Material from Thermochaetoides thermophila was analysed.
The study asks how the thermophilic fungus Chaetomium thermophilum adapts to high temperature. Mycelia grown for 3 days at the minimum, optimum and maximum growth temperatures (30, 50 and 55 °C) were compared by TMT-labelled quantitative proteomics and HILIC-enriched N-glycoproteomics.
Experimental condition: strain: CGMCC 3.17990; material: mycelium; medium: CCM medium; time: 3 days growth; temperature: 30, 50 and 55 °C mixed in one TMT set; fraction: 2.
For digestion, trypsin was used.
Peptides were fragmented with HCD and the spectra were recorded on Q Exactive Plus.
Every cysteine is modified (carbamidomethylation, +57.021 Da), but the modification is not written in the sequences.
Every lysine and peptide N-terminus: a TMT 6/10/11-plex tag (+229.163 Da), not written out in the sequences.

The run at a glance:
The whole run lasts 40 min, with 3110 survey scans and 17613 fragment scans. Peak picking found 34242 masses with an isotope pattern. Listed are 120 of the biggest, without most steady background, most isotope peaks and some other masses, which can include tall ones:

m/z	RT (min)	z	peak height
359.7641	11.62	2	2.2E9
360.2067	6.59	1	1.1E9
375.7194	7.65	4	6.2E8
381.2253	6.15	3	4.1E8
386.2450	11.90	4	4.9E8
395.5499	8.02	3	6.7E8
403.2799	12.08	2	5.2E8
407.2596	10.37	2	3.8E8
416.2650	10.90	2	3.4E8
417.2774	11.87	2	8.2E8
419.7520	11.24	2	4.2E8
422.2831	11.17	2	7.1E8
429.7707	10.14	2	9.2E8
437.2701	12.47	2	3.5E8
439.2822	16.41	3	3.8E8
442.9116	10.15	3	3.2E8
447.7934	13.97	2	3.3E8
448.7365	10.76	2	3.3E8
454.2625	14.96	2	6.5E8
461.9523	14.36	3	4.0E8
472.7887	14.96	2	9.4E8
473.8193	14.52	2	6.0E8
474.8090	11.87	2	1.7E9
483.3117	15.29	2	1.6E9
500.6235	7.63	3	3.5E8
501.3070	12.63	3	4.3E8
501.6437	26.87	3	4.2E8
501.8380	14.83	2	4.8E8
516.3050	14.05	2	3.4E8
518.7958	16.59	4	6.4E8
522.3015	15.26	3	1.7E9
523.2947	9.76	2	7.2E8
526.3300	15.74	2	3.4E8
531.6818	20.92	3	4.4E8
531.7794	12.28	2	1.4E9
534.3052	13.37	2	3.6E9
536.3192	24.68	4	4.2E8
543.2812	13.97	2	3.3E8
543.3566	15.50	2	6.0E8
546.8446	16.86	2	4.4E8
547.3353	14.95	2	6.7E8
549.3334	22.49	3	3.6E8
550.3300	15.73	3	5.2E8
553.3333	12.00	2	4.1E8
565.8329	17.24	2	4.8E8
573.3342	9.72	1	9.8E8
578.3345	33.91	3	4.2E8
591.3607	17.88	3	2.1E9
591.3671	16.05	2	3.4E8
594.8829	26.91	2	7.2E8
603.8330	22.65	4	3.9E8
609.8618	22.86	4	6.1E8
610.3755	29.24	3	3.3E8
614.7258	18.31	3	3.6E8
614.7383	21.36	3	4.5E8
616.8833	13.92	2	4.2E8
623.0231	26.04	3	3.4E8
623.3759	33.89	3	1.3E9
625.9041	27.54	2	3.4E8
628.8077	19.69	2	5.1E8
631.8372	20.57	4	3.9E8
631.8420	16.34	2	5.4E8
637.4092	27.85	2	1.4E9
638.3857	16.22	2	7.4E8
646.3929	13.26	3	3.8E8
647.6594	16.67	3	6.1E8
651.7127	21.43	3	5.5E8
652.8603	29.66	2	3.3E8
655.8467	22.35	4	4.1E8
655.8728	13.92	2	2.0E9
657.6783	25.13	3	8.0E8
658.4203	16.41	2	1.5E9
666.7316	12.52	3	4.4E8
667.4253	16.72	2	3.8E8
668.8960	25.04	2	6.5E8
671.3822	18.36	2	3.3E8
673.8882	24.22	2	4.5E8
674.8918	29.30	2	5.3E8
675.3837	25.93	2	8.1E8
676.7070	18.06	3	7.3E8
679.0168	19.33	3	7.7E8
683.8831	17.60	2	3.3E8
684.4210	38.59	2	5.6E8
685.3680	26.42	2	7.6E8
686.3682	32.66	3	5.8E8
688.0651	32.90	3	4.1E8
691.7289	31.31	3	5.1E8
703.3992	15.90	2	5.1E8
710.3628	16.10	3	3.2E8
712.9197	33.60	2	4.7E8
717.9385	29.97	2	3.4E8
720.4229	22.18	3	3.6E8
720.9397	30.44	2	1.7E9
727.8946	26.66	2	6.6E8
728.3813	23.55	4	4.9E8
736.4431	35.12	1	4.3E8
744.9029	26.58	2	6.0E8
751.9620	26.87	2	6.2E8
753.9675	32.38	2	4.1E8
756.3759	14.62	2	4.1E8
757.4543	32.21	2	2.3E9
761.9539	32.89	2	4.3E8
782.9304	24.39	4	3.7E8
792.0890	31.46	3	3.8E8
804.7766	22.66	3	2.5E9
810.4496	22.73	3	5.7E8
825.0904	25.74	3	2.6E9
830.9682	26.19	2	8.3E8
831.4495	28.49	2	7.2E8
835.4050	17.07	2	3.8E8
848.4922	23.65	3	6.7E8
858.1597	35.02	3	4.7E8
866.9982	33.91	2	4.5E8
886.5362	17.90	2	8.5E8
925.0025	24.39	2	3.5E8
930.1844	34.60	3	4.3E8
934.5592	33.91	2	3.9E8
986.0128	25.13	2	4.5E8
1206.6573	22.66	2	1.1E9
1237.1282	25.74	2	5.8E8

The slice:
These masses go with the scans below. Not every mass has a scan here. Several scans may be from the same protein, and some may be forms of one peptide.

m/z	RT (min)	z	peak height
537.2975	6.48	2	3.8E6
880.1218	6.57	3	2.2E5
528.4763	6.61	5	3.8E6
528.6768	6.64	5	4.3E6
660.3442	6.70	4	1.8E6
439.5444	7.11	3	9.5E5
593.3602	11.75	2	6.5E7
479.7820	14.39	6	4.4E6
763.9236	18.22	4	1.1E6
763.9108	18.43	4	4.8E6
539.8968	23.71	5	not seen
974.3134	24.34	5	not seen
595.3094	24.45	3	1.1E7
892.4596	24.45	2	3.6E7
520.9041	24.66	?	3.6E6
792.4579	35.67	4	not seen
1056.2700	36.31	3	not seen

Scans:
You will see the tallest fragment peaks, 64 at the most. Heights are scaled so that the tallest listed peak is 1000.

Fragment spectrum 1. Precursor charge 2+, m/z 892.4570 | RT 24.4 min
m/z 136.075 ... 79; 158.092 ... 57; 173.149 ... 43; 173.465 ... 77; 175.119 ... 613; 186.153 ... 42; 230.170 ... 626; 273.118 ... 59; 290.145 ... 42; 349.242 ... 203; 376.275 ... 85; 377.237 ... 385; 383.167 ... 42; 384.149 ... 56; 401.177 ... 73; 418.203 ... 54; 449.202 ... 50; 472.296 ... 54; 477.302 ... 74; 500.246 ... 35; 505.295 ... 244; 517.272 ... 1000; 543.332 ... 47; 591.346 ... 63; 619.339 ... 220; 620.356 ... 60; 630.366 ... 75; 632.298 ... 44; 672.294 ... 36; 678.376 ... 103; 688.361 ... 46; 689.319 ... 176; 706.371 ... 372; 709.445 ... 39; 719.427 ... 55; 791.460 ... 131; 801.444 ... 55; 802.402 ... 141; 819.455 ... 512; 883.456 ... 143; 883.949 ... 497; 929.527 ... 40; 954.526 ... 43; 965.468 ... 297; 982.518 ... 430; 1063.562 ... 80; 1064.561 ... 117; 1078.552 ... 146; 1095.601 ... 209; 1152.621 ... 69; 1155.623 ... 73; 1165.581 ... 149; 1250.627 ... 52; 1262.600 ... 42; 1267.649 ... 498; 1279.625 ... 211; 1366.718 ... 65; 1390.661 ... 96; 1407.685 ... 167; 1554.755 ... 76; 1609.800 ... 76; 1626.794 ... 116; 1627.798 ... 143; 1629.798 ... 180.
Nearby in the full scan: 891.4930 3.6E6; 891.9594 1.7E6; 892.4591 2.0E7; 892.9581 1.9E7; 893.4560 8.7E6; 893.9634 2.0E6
Leading candidate: FQNSIYLGDVQDR - 0.99
Peak identities:
136.075: imm Y
158.092: y1-NH3+
175.119: y1+
230.170: cleaved tag
273.118: y2-NH3+
290.145: y2+
349.242: a1+
377.237: b1+
401.177: y3-NH3+
418.203: y3+
449.202: int. YLGD
477.302: a2+
500.246: y4-NH3+
505.295: b2+
517.272: y4+
591.346: a3+
619.339: b3+
632.298: y5+
672.294: y6-NH3+
678.376: a4+
688.361: b4-H2O+
689.319: y6+
706.371: b4+
791.460: a5+
801.444: b5-H2O+
802.402: y7+
819.455: b5+
883.456: p-H2O++
883.949: p-NH3++
954.526: a6+
965.468: y8+
982.518: b6+
1078.552: y9+
1095.601: b7+
1152.621: b8+
1165.581: y10+
1250.627: b9-NH3+
1262.600: y11-NH3+
1267.649: b9+
1279.625: y11+
1366.718: b10+
1390.661: y12-NH3+
1407.685: y12+
1609.800: b12+
Likely interfering peptide: LEASPEGYGLYK, 2+, precursor 892.99. Ions: y1+ 376.275, b2+ 472.296, b3+ 543.332, b4+ 630.366, y4+ 709.445, y6+ 929.527, y8+ 1155.623

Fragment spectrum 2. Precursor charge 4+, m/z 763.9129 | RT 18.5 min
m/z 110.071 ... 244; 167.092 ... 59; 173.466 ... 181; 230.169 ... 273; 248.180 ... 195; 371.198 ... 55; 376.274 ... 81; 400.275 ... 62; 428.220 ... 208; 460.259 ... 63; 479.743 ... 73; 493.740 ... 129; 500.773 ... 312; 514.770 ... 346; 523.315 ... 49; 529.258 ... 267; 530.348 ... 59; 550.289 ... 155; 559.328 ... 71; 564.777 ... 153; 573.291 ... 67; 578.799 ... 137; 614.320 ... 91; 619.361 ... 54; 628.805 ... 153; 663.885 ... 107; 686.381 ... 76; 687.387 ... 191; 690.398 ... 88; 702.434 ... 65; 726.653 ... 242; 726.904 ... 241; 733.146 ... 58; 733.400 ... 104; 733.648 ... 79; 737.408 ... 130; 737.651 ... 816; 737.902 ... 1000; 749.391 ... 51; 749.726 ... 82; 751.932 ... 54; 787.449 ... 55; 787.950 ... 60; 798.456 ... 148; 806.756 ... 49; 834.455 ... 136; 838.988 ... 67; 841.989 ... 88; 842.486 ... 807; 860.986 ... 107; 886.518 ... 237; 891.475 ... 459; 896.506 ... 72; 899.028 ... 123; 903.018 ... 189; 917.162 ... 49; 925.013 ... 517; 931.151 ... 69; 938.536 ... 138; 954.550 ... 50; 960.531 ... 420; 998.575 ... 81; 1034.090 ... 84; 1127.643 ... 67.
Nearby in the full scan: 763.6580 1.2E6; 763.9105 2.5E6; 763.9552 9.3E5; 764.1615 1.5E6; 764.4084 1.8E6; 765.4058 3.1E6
Leading candidate: GVHAM(+15.99)GGMAAQIPIKDDPVANEK - 0.90
Peak identities:
110.071: imm H
230.169: cleaved tag
371.198: b5++
376.274: y1+
428.220: b7++
493.740: b8++
523.315: b3+
529.258: b9++
564.777: b10++
619.361: y3+
628.805: b11++
690.398: y4+
798.456: int. PIKDD
842.486: y11++
886.518: y6+
899.028: y12++
954.550: y13-NH3++
960.531: b15-NH3++
998.575: y14++
1034.090: y15++

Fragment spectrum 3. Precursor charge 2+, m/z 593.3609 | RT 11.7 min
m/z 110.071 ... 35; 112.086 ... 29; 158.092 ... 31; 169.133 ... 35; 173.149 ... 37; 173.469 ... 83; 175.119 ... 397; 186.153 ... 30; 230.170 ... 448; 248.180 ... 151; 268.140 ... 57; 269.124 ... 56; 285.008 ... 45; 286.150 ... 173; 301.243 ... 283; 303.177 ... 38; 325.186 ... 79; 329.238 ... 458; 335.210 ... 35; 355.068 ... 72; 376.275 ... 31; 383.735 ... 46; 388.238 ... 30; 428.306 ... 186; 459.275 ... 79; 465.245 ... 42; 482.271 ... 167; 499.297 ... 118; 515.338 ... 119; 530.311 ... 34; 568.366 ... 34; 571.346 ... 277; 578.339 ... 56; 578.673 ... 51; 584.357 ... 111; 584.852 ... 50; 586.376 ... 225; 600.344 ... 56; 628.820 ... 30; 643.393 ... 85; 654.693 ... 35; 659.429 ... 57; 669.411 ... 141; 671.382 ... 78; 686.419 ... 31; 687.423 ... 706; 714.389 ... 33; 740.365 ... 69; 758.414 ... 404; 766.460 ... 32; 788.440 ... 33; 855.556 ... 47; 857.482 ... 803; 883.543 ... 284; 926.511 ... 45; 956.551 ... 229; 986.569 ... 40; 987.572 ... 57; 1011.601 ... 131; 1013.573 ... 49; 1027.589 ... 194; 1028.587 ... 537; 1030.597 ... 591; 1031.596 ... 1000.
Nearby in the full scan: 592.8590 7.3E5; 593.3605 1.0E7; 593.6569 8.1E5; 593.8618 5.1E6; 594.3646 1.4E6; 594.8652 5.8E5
Leading candidate: VVSATPVQR - 0.99
Peak identities:
112.086: imm R-NH3
158.092: y1-NH3+
175.119: y1+
230.170: cleaved tag
286.150: y2-NH3+
301.243: a1+
303.177: y2+
325.186: int. PVQ
329.238: b1+
428.306: b2+
482.271: y4-NH3+
499.297: y4+
515.338: b3+
568.366: b4-H2O+
584.357: p-H2O++
584.852: p-NH3++
586.376: b4+
600.344: y5+
659.429: a5+
669.411: b5-H2O+
671.382: y6+
687.423: b5+
758.414: y7+
766.460: b6-H2O+
857.482: y8+
883.543: b7+
1011.601: b8+

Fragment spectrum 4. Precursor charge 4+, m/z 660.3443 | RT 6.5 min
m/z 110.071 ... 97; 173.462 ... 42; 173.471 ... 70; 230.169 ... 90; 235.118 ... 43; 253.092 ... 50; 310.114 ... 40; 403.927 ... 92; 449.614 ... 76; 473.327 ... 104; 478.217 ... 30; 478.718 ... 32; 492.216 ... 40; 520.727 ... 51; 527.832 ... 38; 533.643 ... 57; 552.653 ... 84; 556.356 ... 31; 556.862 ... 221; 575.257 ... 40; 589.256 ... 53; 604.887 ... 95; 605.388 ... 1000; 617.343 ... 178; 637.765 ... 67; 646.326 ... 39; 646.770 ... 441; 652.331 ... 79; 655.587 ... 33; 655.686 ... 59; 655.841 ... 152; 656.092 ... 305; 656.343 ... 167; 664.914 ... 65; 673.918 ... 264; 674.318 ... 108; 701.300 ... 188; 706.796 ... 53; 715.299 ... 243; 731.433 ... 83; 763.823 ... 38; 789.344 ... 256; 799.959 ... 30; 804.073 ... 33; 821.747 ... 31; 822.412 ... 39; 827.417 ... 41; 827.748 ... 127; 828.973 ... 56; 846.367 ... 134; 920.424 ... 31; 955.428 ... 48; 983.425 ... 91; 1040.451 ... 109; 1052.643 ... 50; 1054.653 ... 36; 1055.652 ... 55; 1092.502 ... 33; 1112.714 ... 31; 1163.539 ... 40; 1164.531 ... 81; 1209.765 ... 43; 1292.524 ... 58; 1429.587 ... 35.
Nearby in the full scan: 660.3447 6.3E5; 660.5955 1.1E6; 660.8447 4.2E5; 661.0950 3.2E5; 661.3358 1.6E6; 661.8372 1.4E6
Leading candidate: AEEDDGHGHDHPPGQKPK - 0.99
Peak identities:
110.071: imm H
230.169: cleaved tag
235.118: int. HP
253.092: int. HD
310.114: int. DGH
403.927: y7+++
449.614: y8+++
473.327: y2+
492.216: b7++
520.727: b8++
533.643: y10+++
552.653: y11+++
556.862: y6++
589.256: b9++
605.388: y7++
617.343: y13+++
637.765: b10-H2O++
646.326: a4+
646.770: b10++
655.686: y14+++
655.841: p-H2O++++
656.092: p-NH3++++
656.343: p-NH3++++ 13C
673.918: y8++
674.318: b4+
715.299: b11++
731.433: y9++
763.823: b12++
789.344: b5+
799.959: y10++
846.367: b6+
955.428: a7+
983.425: b7+
1040.451: b8+
1112.714: y6+
1209.765: y7+
1292.524: b10+
1429.587: b11+

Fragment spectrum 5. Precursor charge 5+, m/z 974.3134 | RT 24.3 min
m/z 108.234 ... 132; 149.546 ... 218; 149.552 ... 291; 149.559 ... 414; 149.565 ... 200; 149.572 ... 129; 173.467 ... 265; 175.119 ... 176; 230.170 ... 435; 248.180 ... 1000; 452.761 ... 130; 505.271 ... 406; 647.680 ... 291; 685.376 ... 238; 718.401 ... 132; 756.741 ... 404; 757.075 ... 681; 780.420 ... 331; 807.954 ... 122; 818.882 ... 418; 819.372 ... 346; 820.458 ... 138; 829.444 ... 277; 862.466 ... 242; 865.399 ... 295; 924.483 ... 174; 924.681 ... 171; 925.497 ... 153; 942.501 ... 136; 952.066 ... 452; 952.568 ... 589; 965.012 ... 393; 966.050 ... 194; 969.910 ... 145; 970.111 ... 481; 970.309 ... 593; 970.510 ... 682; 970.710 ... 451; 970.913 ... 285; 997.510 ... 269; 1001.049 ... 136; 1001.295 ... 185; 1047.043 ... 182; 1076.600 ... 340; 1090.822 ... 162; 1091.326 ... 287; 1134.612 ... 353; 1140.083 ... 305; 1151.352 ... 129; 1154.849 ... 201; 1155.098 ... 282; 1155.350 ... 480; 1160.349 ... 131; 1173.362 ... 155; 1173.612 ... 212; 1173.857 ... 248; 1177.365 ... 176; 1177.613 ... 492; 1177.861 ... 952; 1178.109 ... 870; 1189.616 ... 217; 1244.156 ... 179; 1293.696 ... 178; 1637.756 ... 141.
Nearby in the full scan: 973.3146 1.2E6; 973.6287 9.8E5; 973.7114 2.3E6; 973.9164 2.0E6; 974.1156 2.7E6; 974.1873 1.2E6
Leading candidate: no confident match

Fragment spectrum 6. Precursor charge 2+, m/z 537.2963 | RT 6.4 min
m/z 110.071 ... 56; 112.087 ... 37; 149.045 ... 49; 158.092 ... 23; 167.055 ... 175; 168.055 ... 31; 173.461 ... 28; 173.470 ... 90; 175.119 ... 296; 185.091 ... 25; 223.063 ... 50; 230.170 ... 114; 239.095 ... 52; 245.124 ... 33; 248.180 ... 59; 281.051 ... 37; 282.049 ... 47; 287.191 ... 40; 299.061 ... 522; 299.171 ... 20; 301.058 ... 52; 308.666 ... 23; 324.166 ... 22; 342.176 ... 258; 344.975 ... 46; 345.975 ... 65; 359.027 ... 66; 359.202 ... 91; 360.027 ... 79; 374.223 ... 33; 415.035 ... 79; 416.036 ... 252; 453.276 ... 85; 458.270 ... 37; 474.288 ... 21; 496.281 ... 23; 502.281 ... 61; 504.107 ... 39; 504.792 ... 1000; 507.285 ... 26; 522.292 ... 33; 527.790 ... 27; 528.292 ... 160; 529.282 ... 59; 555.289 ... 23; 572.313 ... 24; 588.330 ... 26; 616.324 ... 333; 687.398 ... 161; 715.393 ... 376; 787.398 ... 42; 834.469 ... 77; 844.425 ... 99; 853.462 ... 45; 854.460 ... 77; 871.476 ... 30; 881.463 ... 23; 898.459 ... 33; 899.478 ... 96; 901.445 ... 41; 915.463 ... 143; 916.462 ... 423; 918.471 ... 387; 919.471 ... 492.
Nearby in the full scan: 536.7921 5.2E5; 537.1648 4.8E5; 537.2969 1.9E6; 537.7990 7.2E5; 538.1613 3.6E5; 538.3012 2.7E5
Leading candidate: GSQNVPSR - 0.99
Peak identities:
112.087: imm R-NH3
158.092: y1-NH3+
175.119: y1+
230.170: cleaved tag
245.124: y2-NH3+
287.191: b1+
342.176: y3-NH3+
359.202: y3+
374.223: b2+
458.270: y4+
474.288: a3+
502.281: b3+
528.292: p-H2O++
555.289: y5-NH3+
572.313: y5+
588.330: a4+
616.324: b4+
687.398: a5+
715.393: b5+
787.398: y7+
871.476: a7+
881.463: b7-H2O+
899.478: b7+

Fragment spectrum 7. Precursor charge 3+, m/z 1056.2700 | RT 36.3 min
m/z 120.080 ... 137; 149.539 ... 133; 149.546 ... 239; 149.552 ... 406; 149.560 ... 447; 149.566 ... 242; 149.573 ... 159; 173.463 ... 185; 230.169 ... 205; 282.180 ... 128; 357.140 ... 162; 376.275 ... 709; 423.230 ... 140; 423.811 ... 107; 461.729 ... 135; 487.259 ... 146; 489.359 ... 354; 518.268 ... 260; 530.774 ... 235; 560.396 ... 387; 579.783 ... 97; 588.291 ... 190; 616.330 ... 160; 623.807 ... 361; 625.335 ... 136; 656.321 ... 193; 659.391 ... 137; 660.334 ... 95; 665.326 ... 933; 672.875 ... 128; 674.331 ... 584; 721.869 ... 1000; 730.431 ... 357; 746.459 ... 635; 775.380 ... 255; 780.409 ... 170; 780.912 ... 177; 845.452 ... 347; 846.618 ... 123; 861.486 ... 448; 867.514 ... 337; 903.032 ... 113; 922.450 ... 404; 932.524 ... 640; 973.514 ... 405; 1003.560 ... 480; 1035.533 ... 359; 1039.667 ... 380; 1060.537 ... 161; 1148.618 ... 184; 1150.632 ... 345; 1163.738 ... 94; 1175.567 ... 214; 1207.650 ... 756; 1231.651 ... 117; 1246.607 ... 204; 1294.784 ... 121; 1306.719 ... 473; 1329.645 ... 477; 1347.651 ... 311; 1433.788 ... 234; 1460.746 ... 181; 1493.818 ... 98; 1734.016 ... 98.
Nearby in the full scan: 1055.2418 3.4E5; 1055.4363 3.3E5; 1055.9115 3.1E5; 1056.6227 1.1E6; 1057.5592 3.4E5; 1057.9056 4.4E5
Leading candidate: DFGPEFIITLAPVATAMTTDLKK - 0.90
Peak identities:
120.080: imm F
230.169: cleaved tag
376.275: y1+
423.811: y3++
775.380: b5+
846.618: y3+
867.514: y12++
903.032: y13++
922.450: b6+
1035.533: b7+
1148.618: b8+
1163.738: y6+
1231.651: b9-H2O+
1294.784: y7+
1433.788: b11+
1734.016: y12+
Likely interfering peptide: IGGTTADQSDATIVLSVVGFAADGEALK, 3+, precursor 1055.57. Ions: y2+ 489.359, y3+ 560.396, b5+ 659.391, b6+ 730.431, y5+ 746.459, b7+ 845.452, y6+ 861.486, y7+ 932.524, b8+ 973.514, y8+ 1003.560, y9+ 1150.632, b10+ 1175.567, y10+ 1207.650, b11+ 1246.607, y11+ 1306.719, b12+ 1347.651, b13+ 1460.746

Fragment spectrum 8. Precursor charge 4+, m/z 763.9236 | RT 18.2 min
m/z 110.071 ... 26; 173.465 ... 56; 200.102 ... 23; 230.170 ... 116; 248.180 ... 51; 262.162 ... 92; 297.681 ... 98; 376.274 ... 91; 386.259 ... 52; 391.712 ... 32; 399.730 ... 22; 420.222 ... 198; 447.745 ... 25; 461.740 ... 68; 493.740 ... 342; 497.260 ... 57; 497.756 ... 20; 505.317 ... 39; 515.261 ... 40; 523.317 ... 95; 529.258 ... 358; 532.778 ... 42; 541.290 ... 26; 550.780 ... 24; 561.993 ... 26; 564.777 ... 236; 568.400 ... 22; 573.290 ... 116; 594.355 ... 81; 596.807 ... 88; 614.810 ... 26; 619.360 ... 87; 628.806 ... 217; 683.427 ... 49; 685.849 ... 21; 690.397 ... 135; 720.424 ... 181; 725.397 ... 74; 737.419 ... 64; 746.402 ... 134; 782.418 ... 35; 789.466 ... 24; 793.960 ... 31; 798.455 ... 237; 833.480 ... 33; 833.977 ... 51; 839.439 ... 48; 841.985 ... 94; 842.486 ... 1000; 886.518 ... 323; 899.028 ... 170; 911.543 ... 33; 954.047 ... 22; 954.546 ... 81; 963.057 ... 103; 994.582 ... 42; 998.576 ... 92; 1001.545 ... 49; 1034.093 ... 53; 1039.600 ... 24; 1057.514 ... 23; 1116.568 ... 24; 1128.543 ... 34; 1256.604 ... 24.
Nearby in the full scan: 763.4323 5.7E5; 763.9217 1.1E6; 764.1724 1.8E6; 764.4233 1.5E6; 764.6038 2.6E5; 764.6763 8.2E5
Same precursor as scan 2 and at about the same time. A modification may sit on another residue here, which would move the fragments between the two sites. Shared peaks include scan 2's y1+, y3+, y4+, y6+, y11++, y12++, y14++ and y15++.
Leading candidate: GVHAMGGM(+15.99)AAQIPIKDDPVANEK - 0.90
Peak identities:
110.071: imm H
200.102: int. AQ
230.170: cleaved tag
262.162: b3++
297.681: b4++
376.274: y1+
386.259: b2+
391.712: b6++
420.222: b7++
493.740: b8++
505.317: y2+
523.317: b3+
529.258: b9++
561.993: y11+++
564.777: b10++
568.400: int. PIK
594.355: b4+
619.360: y3+
628.806: b11++
683.427: int. PIKD
690.397: y4+
725.397: b5+
737.419: y9++
782.418: b6+
789.466: y5+
793.960: y10++
798.455: int. PIKDD
833.480: y11-H2O++
833.977: y11-NH3++
839.439: b7+
842.486: y11++
886.518: y6+
899.028: y12++
954.047: y13-H2O++
954.546: y13-NH3++
963.057: y13++
998.576: y14++
1001.545: y7+
1034.093: y15++
1057.514: b9+
1116.568: y8+
1128.543: b10+
1256.604: b11+

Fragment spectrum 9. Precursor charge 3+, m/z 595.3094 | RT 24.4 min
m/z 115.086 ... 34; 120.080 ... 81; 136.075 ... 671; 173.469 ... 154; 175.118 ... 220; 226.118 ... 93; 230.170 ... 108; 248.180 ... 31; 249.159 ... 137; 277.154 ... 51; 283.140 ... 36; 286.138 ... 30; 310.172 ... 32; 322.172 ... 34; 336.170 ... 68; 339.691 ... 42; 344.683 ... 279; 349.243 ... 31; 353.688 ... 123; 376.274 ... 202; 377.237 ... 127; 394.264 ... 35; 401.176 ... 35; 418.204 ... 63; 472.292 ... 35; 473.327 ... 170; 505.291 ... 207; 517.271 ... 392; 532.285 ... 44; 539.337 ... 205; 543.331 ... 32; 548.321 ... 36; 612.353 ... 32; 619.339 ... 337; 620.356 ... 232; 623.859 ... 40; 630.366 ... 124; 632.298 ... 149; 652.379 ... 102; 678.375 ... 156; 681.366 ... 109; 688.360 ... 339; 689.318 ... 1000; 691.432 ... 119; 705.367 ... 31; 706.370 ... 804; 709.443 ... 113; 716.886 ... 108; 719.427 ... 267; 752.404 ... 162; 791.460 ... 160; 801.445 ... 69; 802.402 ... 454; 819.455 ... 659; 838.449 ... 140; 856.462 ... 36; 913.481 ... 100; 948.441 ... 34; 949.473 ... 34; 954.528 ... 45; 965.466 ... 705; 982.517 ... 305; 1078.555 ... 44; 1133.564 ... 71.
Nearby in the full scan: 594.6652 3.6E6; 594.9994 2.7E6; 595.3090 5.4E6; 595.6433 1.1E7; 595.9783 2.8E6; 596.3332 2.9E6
The same neutral mass as scan 1, in a different charge state and at about the same time. Shared peaks include that scan's y1+, y3+, y4+, y5+, y6+, y7+, y8+ and y9+.
Leading candidate: FQNSIYLGDVQDR - 0.99
Peak identities:
120.080: imm F
136.075: imm Y
175.118: y1+
230.170: cleaved tag
249.159: int. IY-CO
277.154: int. IY
286.138: int. LGD
349.243: a1+
377.237: b1+
401.176: y3-NH3+
418.204: y3+
505.291: b2+
517.271: y4+
619.339: b3+
632.298: y5+
678.375: a4+
688.360: b4-H2O+
689.318: y6+
706.370: b4+
791.460: a5+
801.445: b5-H2O+
802.402: y7+
819.455: b5+
948.441: y8-NH3+
954.528: a6+
965.466: y8+
982.517: b6+
1078.555: y9+
Likely interfering peptide: LEASPEGYGLYK, 3+, precursor 595.66. Ions: y1+ 376.274, b2+ 472.292, y2+ 539.337, b3+ 543.331, b4+ 630.366, y4+ 709.443, b6+ 856.462, b7+ 913.481, b9+ 1133.564

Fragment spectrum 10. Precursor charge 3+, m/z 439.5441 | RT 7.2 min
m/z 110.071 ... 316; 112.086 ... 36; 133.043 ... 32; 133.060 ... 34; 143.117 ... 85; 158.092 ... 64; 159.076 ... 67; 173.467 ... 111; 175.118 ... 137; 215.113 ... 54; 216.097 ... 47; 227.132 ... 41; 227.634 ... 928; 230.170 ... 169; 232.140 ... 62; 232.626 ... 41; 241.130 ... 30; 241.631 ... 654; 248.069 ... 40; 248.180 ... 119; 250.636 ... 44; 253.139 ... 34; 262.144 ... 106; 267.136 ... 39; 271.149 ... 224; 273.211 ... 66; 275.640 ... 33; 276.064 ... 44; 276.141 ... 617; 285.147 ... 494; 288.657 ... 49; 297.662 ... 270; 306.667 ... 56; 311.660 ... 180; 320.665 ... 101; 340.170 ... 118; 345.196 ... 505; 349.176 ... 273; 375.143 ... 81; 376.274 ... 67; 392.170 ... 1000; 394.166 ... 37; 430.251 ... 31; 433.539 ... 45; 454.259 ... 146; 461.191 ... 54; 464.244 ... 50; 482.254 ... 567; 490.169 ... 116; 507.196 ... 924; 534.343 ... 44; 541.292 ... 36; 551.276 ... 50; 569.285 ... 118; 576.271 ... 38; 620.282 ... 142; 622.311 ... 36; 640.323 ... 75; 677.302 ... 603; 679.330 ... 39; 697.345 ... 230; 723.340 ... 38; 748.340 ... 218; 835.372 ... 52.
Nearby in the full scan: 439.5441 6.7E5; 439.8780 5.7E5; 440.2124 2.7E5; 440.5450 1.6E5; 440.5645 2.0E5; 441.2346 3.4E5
Leading candidate: DHSAGLN(+0.98)CGR - 0.99
Peak identities:
110.071: imm H
112.086: imm R-NH3
133.043: imm C(cam)
158.092: y1-NH3+
159.076: int. SA
175.118: y1+
215.113: y2-NH3+
216.097: int. SAG
230.170: cleaved tag
232.140: y2+
232.626: b2-H2O++
241.631: b2++
248.069: int. N(+0.98)C-CO
276.064: int. N(+0.98)C
276.141: b3-H2O++
285.147: b3++
311.660: b4-H2O++
320.665: b4++
340.170: b5-H2O++
345.196: b1+
349.176: b5++
375.143: y3-NH3+
392.170: y3+
433.539: p-H2O+++
454.259: a2+
464.244: b2-H2O+
482.254: b2+
490.169: y4-NH3+
507.196: y4+
541.292: a3+
551.276: b3-H2O+
569.285: b3+
620.282: y5+
622.311: b4-H2O+
640.323: b4+
677.302: y6+
679.330: b5-H2O+
697.345: b5+
748.340: y7+
835.372: y8+

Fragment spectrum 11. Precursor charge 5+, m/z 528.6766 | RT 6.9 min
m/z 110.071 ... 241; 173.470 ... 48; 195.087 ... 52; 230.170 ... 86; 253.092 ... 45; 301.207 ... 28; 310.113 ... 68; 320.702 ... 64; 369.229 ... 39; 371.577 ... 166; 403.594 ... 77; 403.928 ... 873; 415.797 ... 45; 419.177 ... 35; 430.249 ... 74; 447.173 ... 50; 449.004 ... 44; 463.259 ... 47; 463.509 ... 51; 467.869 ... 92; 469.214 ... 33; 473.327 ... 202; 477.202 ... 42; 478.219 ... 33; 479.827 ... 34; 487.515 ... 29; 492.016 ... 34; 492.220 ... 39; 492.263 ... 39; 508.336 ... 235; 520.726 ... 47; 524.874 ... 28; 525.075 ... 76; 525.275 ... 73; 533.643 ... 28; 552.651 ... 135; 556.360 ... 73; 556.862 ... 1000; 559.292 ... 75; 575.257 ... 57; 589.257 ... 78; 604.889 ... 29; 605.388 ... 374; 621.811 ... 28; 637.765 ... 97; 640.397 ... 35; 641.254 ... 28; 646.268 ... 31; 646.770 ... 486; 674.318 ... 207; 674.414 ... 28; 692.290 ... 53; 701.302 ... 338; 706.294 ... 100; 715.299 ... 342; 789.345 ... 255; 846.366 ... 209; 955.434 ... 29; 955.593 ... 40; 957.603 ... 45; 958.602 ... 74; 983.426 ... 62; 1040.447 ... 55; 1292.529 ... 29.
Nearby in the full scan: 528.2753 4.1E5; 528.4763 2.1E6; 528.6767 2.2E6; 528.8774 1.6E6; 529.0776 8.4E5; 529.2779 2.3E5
Leading candidate: AEEDDGHGHDHPPGQKPK selected as M+1 - 0.99
Peak identities:
110.071: imm H
195.087: int. GH
230.170: cleaved tag
253.092: int. HD
301.207: b1+
310.113: int. DGH
371.577: y6+++
403.928: y7+++
415.797: y3++
430.249: b2+
447.173: int. HGHD
473.327: y2+
477.202: b11+++
479.827: y4++
492.220: b7++
508.336: y5++
520.726: b8++
524.874: p-H2O^5
525.075: p-NH3^5
525.275: p-NH3^5 13C
533.643: y10+++
552.651: y11+++
556.862: y6++
559.292: b3+
589.257: b9++
605.388: y7++
637.765: b10-H2O++
640.397: int. PGQK
646.770: b10++
674.318: b4+
706.294: b11-H2O++
715.299: b11++
789.345: b5+
846.366: b6+
955.434: a7+
983.426: b7+
1040.447: b8+
1292.529: b10+

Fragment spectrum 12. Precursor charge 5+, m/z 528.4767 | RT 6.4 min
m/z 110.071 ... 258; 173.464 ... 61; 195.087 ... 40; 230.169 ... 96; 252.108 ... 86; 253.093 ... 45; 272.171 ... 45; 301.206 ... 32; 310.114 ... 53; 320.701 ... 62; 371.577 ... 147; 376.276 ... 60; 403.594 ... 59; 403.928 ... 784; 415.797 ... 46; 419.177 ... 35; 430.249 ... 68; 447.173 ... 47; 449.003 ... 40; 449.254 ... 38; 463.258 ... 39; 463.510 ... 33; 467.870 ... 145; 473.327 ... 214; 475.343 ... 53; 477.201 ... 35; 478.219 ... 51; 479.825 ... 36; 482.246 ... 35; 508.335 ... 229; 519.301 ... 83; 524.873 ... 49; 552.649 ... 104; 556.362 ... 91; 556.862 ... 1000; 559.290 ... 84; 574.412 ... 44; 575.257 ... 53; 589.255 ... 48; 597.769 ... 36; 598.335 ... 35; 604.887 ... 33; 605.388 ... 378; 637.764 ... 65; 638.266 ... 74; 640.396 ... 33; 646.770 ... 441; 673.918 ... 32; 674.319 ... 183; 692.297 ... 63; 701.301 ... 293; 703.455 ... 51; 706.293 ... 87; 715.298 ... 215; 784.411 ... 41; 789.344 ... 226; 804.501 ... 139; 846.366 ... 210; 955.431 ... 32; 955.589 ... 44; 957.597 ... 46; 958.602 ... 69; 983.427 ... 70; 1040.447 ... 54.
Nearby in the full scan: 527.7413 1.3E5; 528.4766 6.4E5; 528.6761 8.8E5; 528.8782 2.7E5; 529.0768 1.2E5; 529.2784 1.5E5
Same neutral mass as scan 4, at another charge and at about the same time. Shared peaks include scan 4's b10++, b11++, y2+, y6++, y7++, y7+++, y8++ and y11+++.
Leading candidate: AEEDDGHGHDHPPGQKPK - 0.99
Peak identities:
110.071: imm H
195.087: int. GH
230.169: cleaved tag
252.108: int. GHG
253.093: int. HD
301.206: b1+
310.114: int. DGH
371.577: y6+++
376.276: y1+
403.928: y7+++
415.797: y3++
430.249: b2+
447.173: int. HGHD
473.327: y2+
477.201: b11+++
479.825: y4++
508.335: y5++
524.873: p-H2O^5
552.649: y11+++
556.862: y6++
559.290: b3+
589.255: b9++
598.335: y12+++
605.388: y7++
637.764: b10-H2O++
638.266: b10-H2O++ 13C
640.396: int. PGQK
646.770: b10++
673.918: y8++
674.319: b4+
706.293: b11-H2O++
715.298: b11++
789.344: b5+
846.366: b6+
955.431: a7+
983.427: b7+
1040.447: b8+

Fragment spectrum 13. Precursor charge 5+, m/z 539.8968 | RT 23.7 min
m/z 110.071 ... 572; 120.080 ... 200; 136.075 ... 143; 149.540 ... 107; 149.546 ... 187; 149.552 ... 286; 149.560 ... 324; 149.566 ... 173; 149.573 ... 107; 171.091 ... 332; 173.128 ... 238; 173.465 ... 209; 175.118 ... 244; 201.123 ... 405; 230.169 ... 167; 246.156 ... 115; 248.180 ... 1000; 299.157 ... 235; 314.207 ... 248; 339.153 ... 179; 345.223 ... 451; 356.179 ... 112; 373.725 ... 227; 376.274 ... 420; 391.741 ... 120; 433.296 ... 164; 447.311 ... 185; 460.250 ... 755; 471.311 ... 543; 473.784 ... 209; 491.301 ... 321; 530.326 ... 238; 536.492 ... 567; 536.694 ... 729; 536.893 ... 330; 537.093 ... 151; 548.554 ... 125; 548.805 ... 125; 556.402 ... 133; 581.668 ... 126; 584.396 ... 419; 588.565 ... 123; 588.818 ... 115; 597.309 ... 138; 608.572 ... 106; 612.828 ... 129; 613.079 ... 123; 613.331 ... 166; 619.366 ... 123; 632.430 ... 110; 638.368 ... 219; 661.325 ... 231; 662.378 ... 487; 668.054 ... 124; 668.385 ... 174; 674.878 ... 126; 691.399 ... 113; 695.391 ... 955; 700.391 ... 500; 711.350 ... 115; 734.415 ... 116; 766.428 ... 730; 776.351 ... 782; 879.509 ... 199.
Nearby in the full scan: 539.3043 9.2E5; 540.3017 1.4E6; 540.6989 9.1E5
Leading candidate: unassigned

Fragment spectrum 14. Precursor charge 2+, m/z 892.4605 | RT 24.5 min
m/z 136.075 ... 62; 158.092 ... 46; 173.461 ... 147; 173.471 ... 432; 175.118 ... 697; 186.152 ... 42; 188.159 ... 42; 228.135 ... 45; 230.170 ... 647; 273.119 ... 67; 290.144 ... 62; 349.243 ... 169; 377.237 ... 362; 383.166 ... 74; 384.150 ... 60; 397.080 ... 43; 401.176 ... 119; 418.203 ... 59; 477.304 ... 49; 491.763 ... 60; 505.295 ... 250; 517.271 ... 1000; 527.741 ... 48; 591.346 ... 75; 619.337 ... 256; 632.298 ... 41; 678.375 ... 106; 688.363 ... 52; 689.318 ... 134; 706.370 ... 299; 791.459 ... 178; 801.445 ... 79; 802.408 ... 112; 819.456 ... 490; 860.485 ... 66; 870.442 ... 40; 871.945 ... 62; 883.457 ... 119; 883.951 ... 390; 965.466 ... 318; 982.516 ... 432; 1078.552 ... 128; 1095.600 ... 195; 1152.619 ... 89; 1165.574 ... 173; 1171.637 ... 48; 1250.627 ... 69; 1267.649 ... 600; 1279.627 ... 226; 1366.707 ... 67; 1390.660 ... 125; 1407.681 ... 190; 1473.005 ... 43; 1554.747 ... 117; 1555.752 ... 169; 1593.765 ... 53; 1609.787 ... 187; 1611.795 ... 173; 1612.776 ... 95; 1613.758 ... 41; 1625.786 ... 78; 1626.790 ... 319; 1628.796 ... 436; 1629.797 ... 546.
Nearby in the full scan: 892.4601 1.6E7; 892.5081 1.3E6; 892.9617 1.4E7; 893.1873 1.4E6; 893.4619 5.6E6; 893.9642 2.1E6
The same neutral mass as scan 9, in a different charge state and at about the same time. The peaks in common include that scan's y1+, y3+, y4+, y5+, y6+, y7+, y8+ and y9+.
Leading candidate: FQNSIYLGDVQDR - 0.99
Peak identities:
136.075: imm Y
158.092: y1-NH3+
175.118: y1+
228.135: int. VQ
230.170: cleaved tag
273.119: y2-NH3+
290.144: y2+
349.243: a1+
377.237: b1+
401.176: y3-NH3+
418.203: y3+
477.304: a2+
505.295: b2+
517.271: y4+
591.346: a3+
619.337: b3+
632.298: y5+
678.375: a4+
688.363: b4-H2O+
689.318: y6+
706.370: b4+
791.459: a5+
801.445: b5-H2O+
802.408: y7+
819.456: b5+
883.457: p-H2O++
883.951: p-NH3++
965.466: y8+
982.516: b6+
1078.552: y9+
1095.600: b7+
1152.619: b8+
1165.574: y10+
1250.627: b9-NH3+
1267.649: b9+
1279.627: y11+
1366.707: b10+
1390.660: y12-NH3+
1407.681: y12+
1609.787: b12+

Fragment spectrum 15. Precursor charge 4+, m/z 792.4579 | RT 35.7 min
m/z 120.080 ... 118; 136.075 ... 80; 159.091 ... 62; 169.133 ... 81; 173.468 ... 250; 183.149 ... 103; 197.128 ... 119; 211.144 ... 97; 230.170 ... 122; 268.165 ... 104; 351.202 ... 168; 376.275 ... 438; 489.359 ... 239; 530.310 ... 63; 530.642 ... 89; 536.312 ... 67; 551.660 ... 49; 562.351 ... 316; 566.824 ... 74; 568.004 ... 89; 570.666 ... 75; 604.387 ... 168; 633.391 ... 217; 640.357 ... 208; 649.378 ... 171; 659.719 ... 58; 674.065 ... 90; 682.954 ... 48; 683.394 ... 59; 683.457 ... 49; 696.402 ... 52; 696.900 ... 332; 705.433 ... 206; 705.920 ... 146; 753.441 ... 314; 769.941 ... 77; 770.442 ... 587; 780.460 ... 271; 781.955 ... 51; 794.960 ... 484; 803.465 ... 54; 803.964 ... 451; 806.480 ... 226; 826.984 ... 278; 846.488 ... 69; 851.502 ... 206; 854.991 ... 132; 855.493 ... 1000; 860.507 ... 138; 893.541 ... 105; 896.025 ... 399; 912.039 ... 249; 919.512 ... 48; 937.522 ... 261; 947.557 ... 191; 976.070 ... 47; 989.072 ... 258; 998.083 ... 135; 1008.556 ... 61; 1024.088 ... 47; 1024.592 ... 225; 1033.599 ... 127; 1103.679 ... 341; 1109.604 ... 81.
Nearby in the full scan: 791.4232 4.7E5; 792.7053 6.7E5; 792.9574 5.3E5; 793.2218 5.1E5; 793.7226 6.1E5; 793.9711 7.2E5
Leading candidate: KDFGPEFIITLAPVATAMTTDLK - 0.99
Peak identities:
120.080: imm F
230.170: cleaved tag
268.165: int. APV
376.275: y1+
489.359: y2+
566.824: b6++
604.387: y3+
640.357: b7++
696.900: b8++
705.433: y4+
753.441: b9++
794.960: b10-H2O++
803.964: b10++
806.480: y5+
851.502: b11-H2O++
860.507: b11++
896.025: b12++
919.512: y6-H2O+
937.522: y6+
1008.556: y7+
1109.604: y8+

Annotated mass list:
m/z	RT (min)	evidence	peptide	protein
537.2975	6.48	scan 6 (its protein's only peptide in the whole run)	GSQNVPSR	Phosphoprotein phosphatase-like protein (G0S6T1) (rests on one peptide)
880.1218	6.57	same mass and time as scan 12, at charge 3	AEEDDGHGHDHPPGQKPK	Translocation protein SEC62 (G0S8L3)
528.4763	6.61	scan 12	AEEDDGHGHDHPPGQKPK	Translocation protein SEC62 (G0S8L3)
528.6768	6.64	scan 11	AEEDDGHGHDHPPGQKPK selected as M+1	Translocation protein SEC62 (G0S8L3)
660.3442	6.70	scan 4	AEEDDGHGHDHPPGQKPK	Translocation protein SEC62 (G0S8L3)
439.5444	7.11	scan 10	DHSAGLN(+0.98)CGR	Malate synthase (G0S166)
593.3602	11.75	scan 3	VVSATPVQR	Translocation protein SEC62 (G0S8L3)
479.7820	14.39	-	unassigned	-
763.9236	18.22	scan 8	GVHAMGGM(+15.99)AAQIPIKDDPVANEK	Malate synthase (G0S166)
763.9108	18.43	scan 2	GVHAM(+15.99)GGMAAQIPIKDDPVANEK	Malate synthase (G0S166)
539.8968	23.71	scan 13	unassigned	-
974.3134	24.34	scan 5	unassigned	-
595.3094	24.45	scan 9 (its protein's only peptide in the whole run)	FQNSIYLGDVQDR	Coatomer subunit alpha (G0SB59) (rests on one peptide)
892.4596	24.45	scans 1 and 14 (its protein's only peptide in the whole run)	FQNSIYLGDVQDR	Coatomer subunit alpha (G0SB59) (rests on one peptide)
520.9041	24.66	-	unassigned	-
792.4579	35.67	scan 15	KDFGPEFIITLAPVATAMTTDLK	GH18 domain-containing protein (G0SG65)
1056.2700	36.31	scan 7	DFGPEFIITLAPVATAMTTDLKK	GH18 domain-containing protein (G0SG65)

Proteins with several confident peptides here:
- Scans 2, 8 and 10: 2 peptides of Malate synthase (CTHT_0012510, G0S166, Chaetomium thermophilum). These scans cover residues 269-278 and 325-347 of its 542 residues.
- Scans 3, 4, 11 and 12: 2 peptides of Translocation protein SEC62 (CTHT_0038490, G0S8L3, Chaetomium thermophilum). These scans cover residues 226-243 and 400-408 of its 423 residues.
- Scans 7 and 15: 2 peptides of GH18 domain-containing protein (CTHT_0065200, G0SG65, Chaetomium thermophilum). These scans cover residues 147-170 of its 357 residues.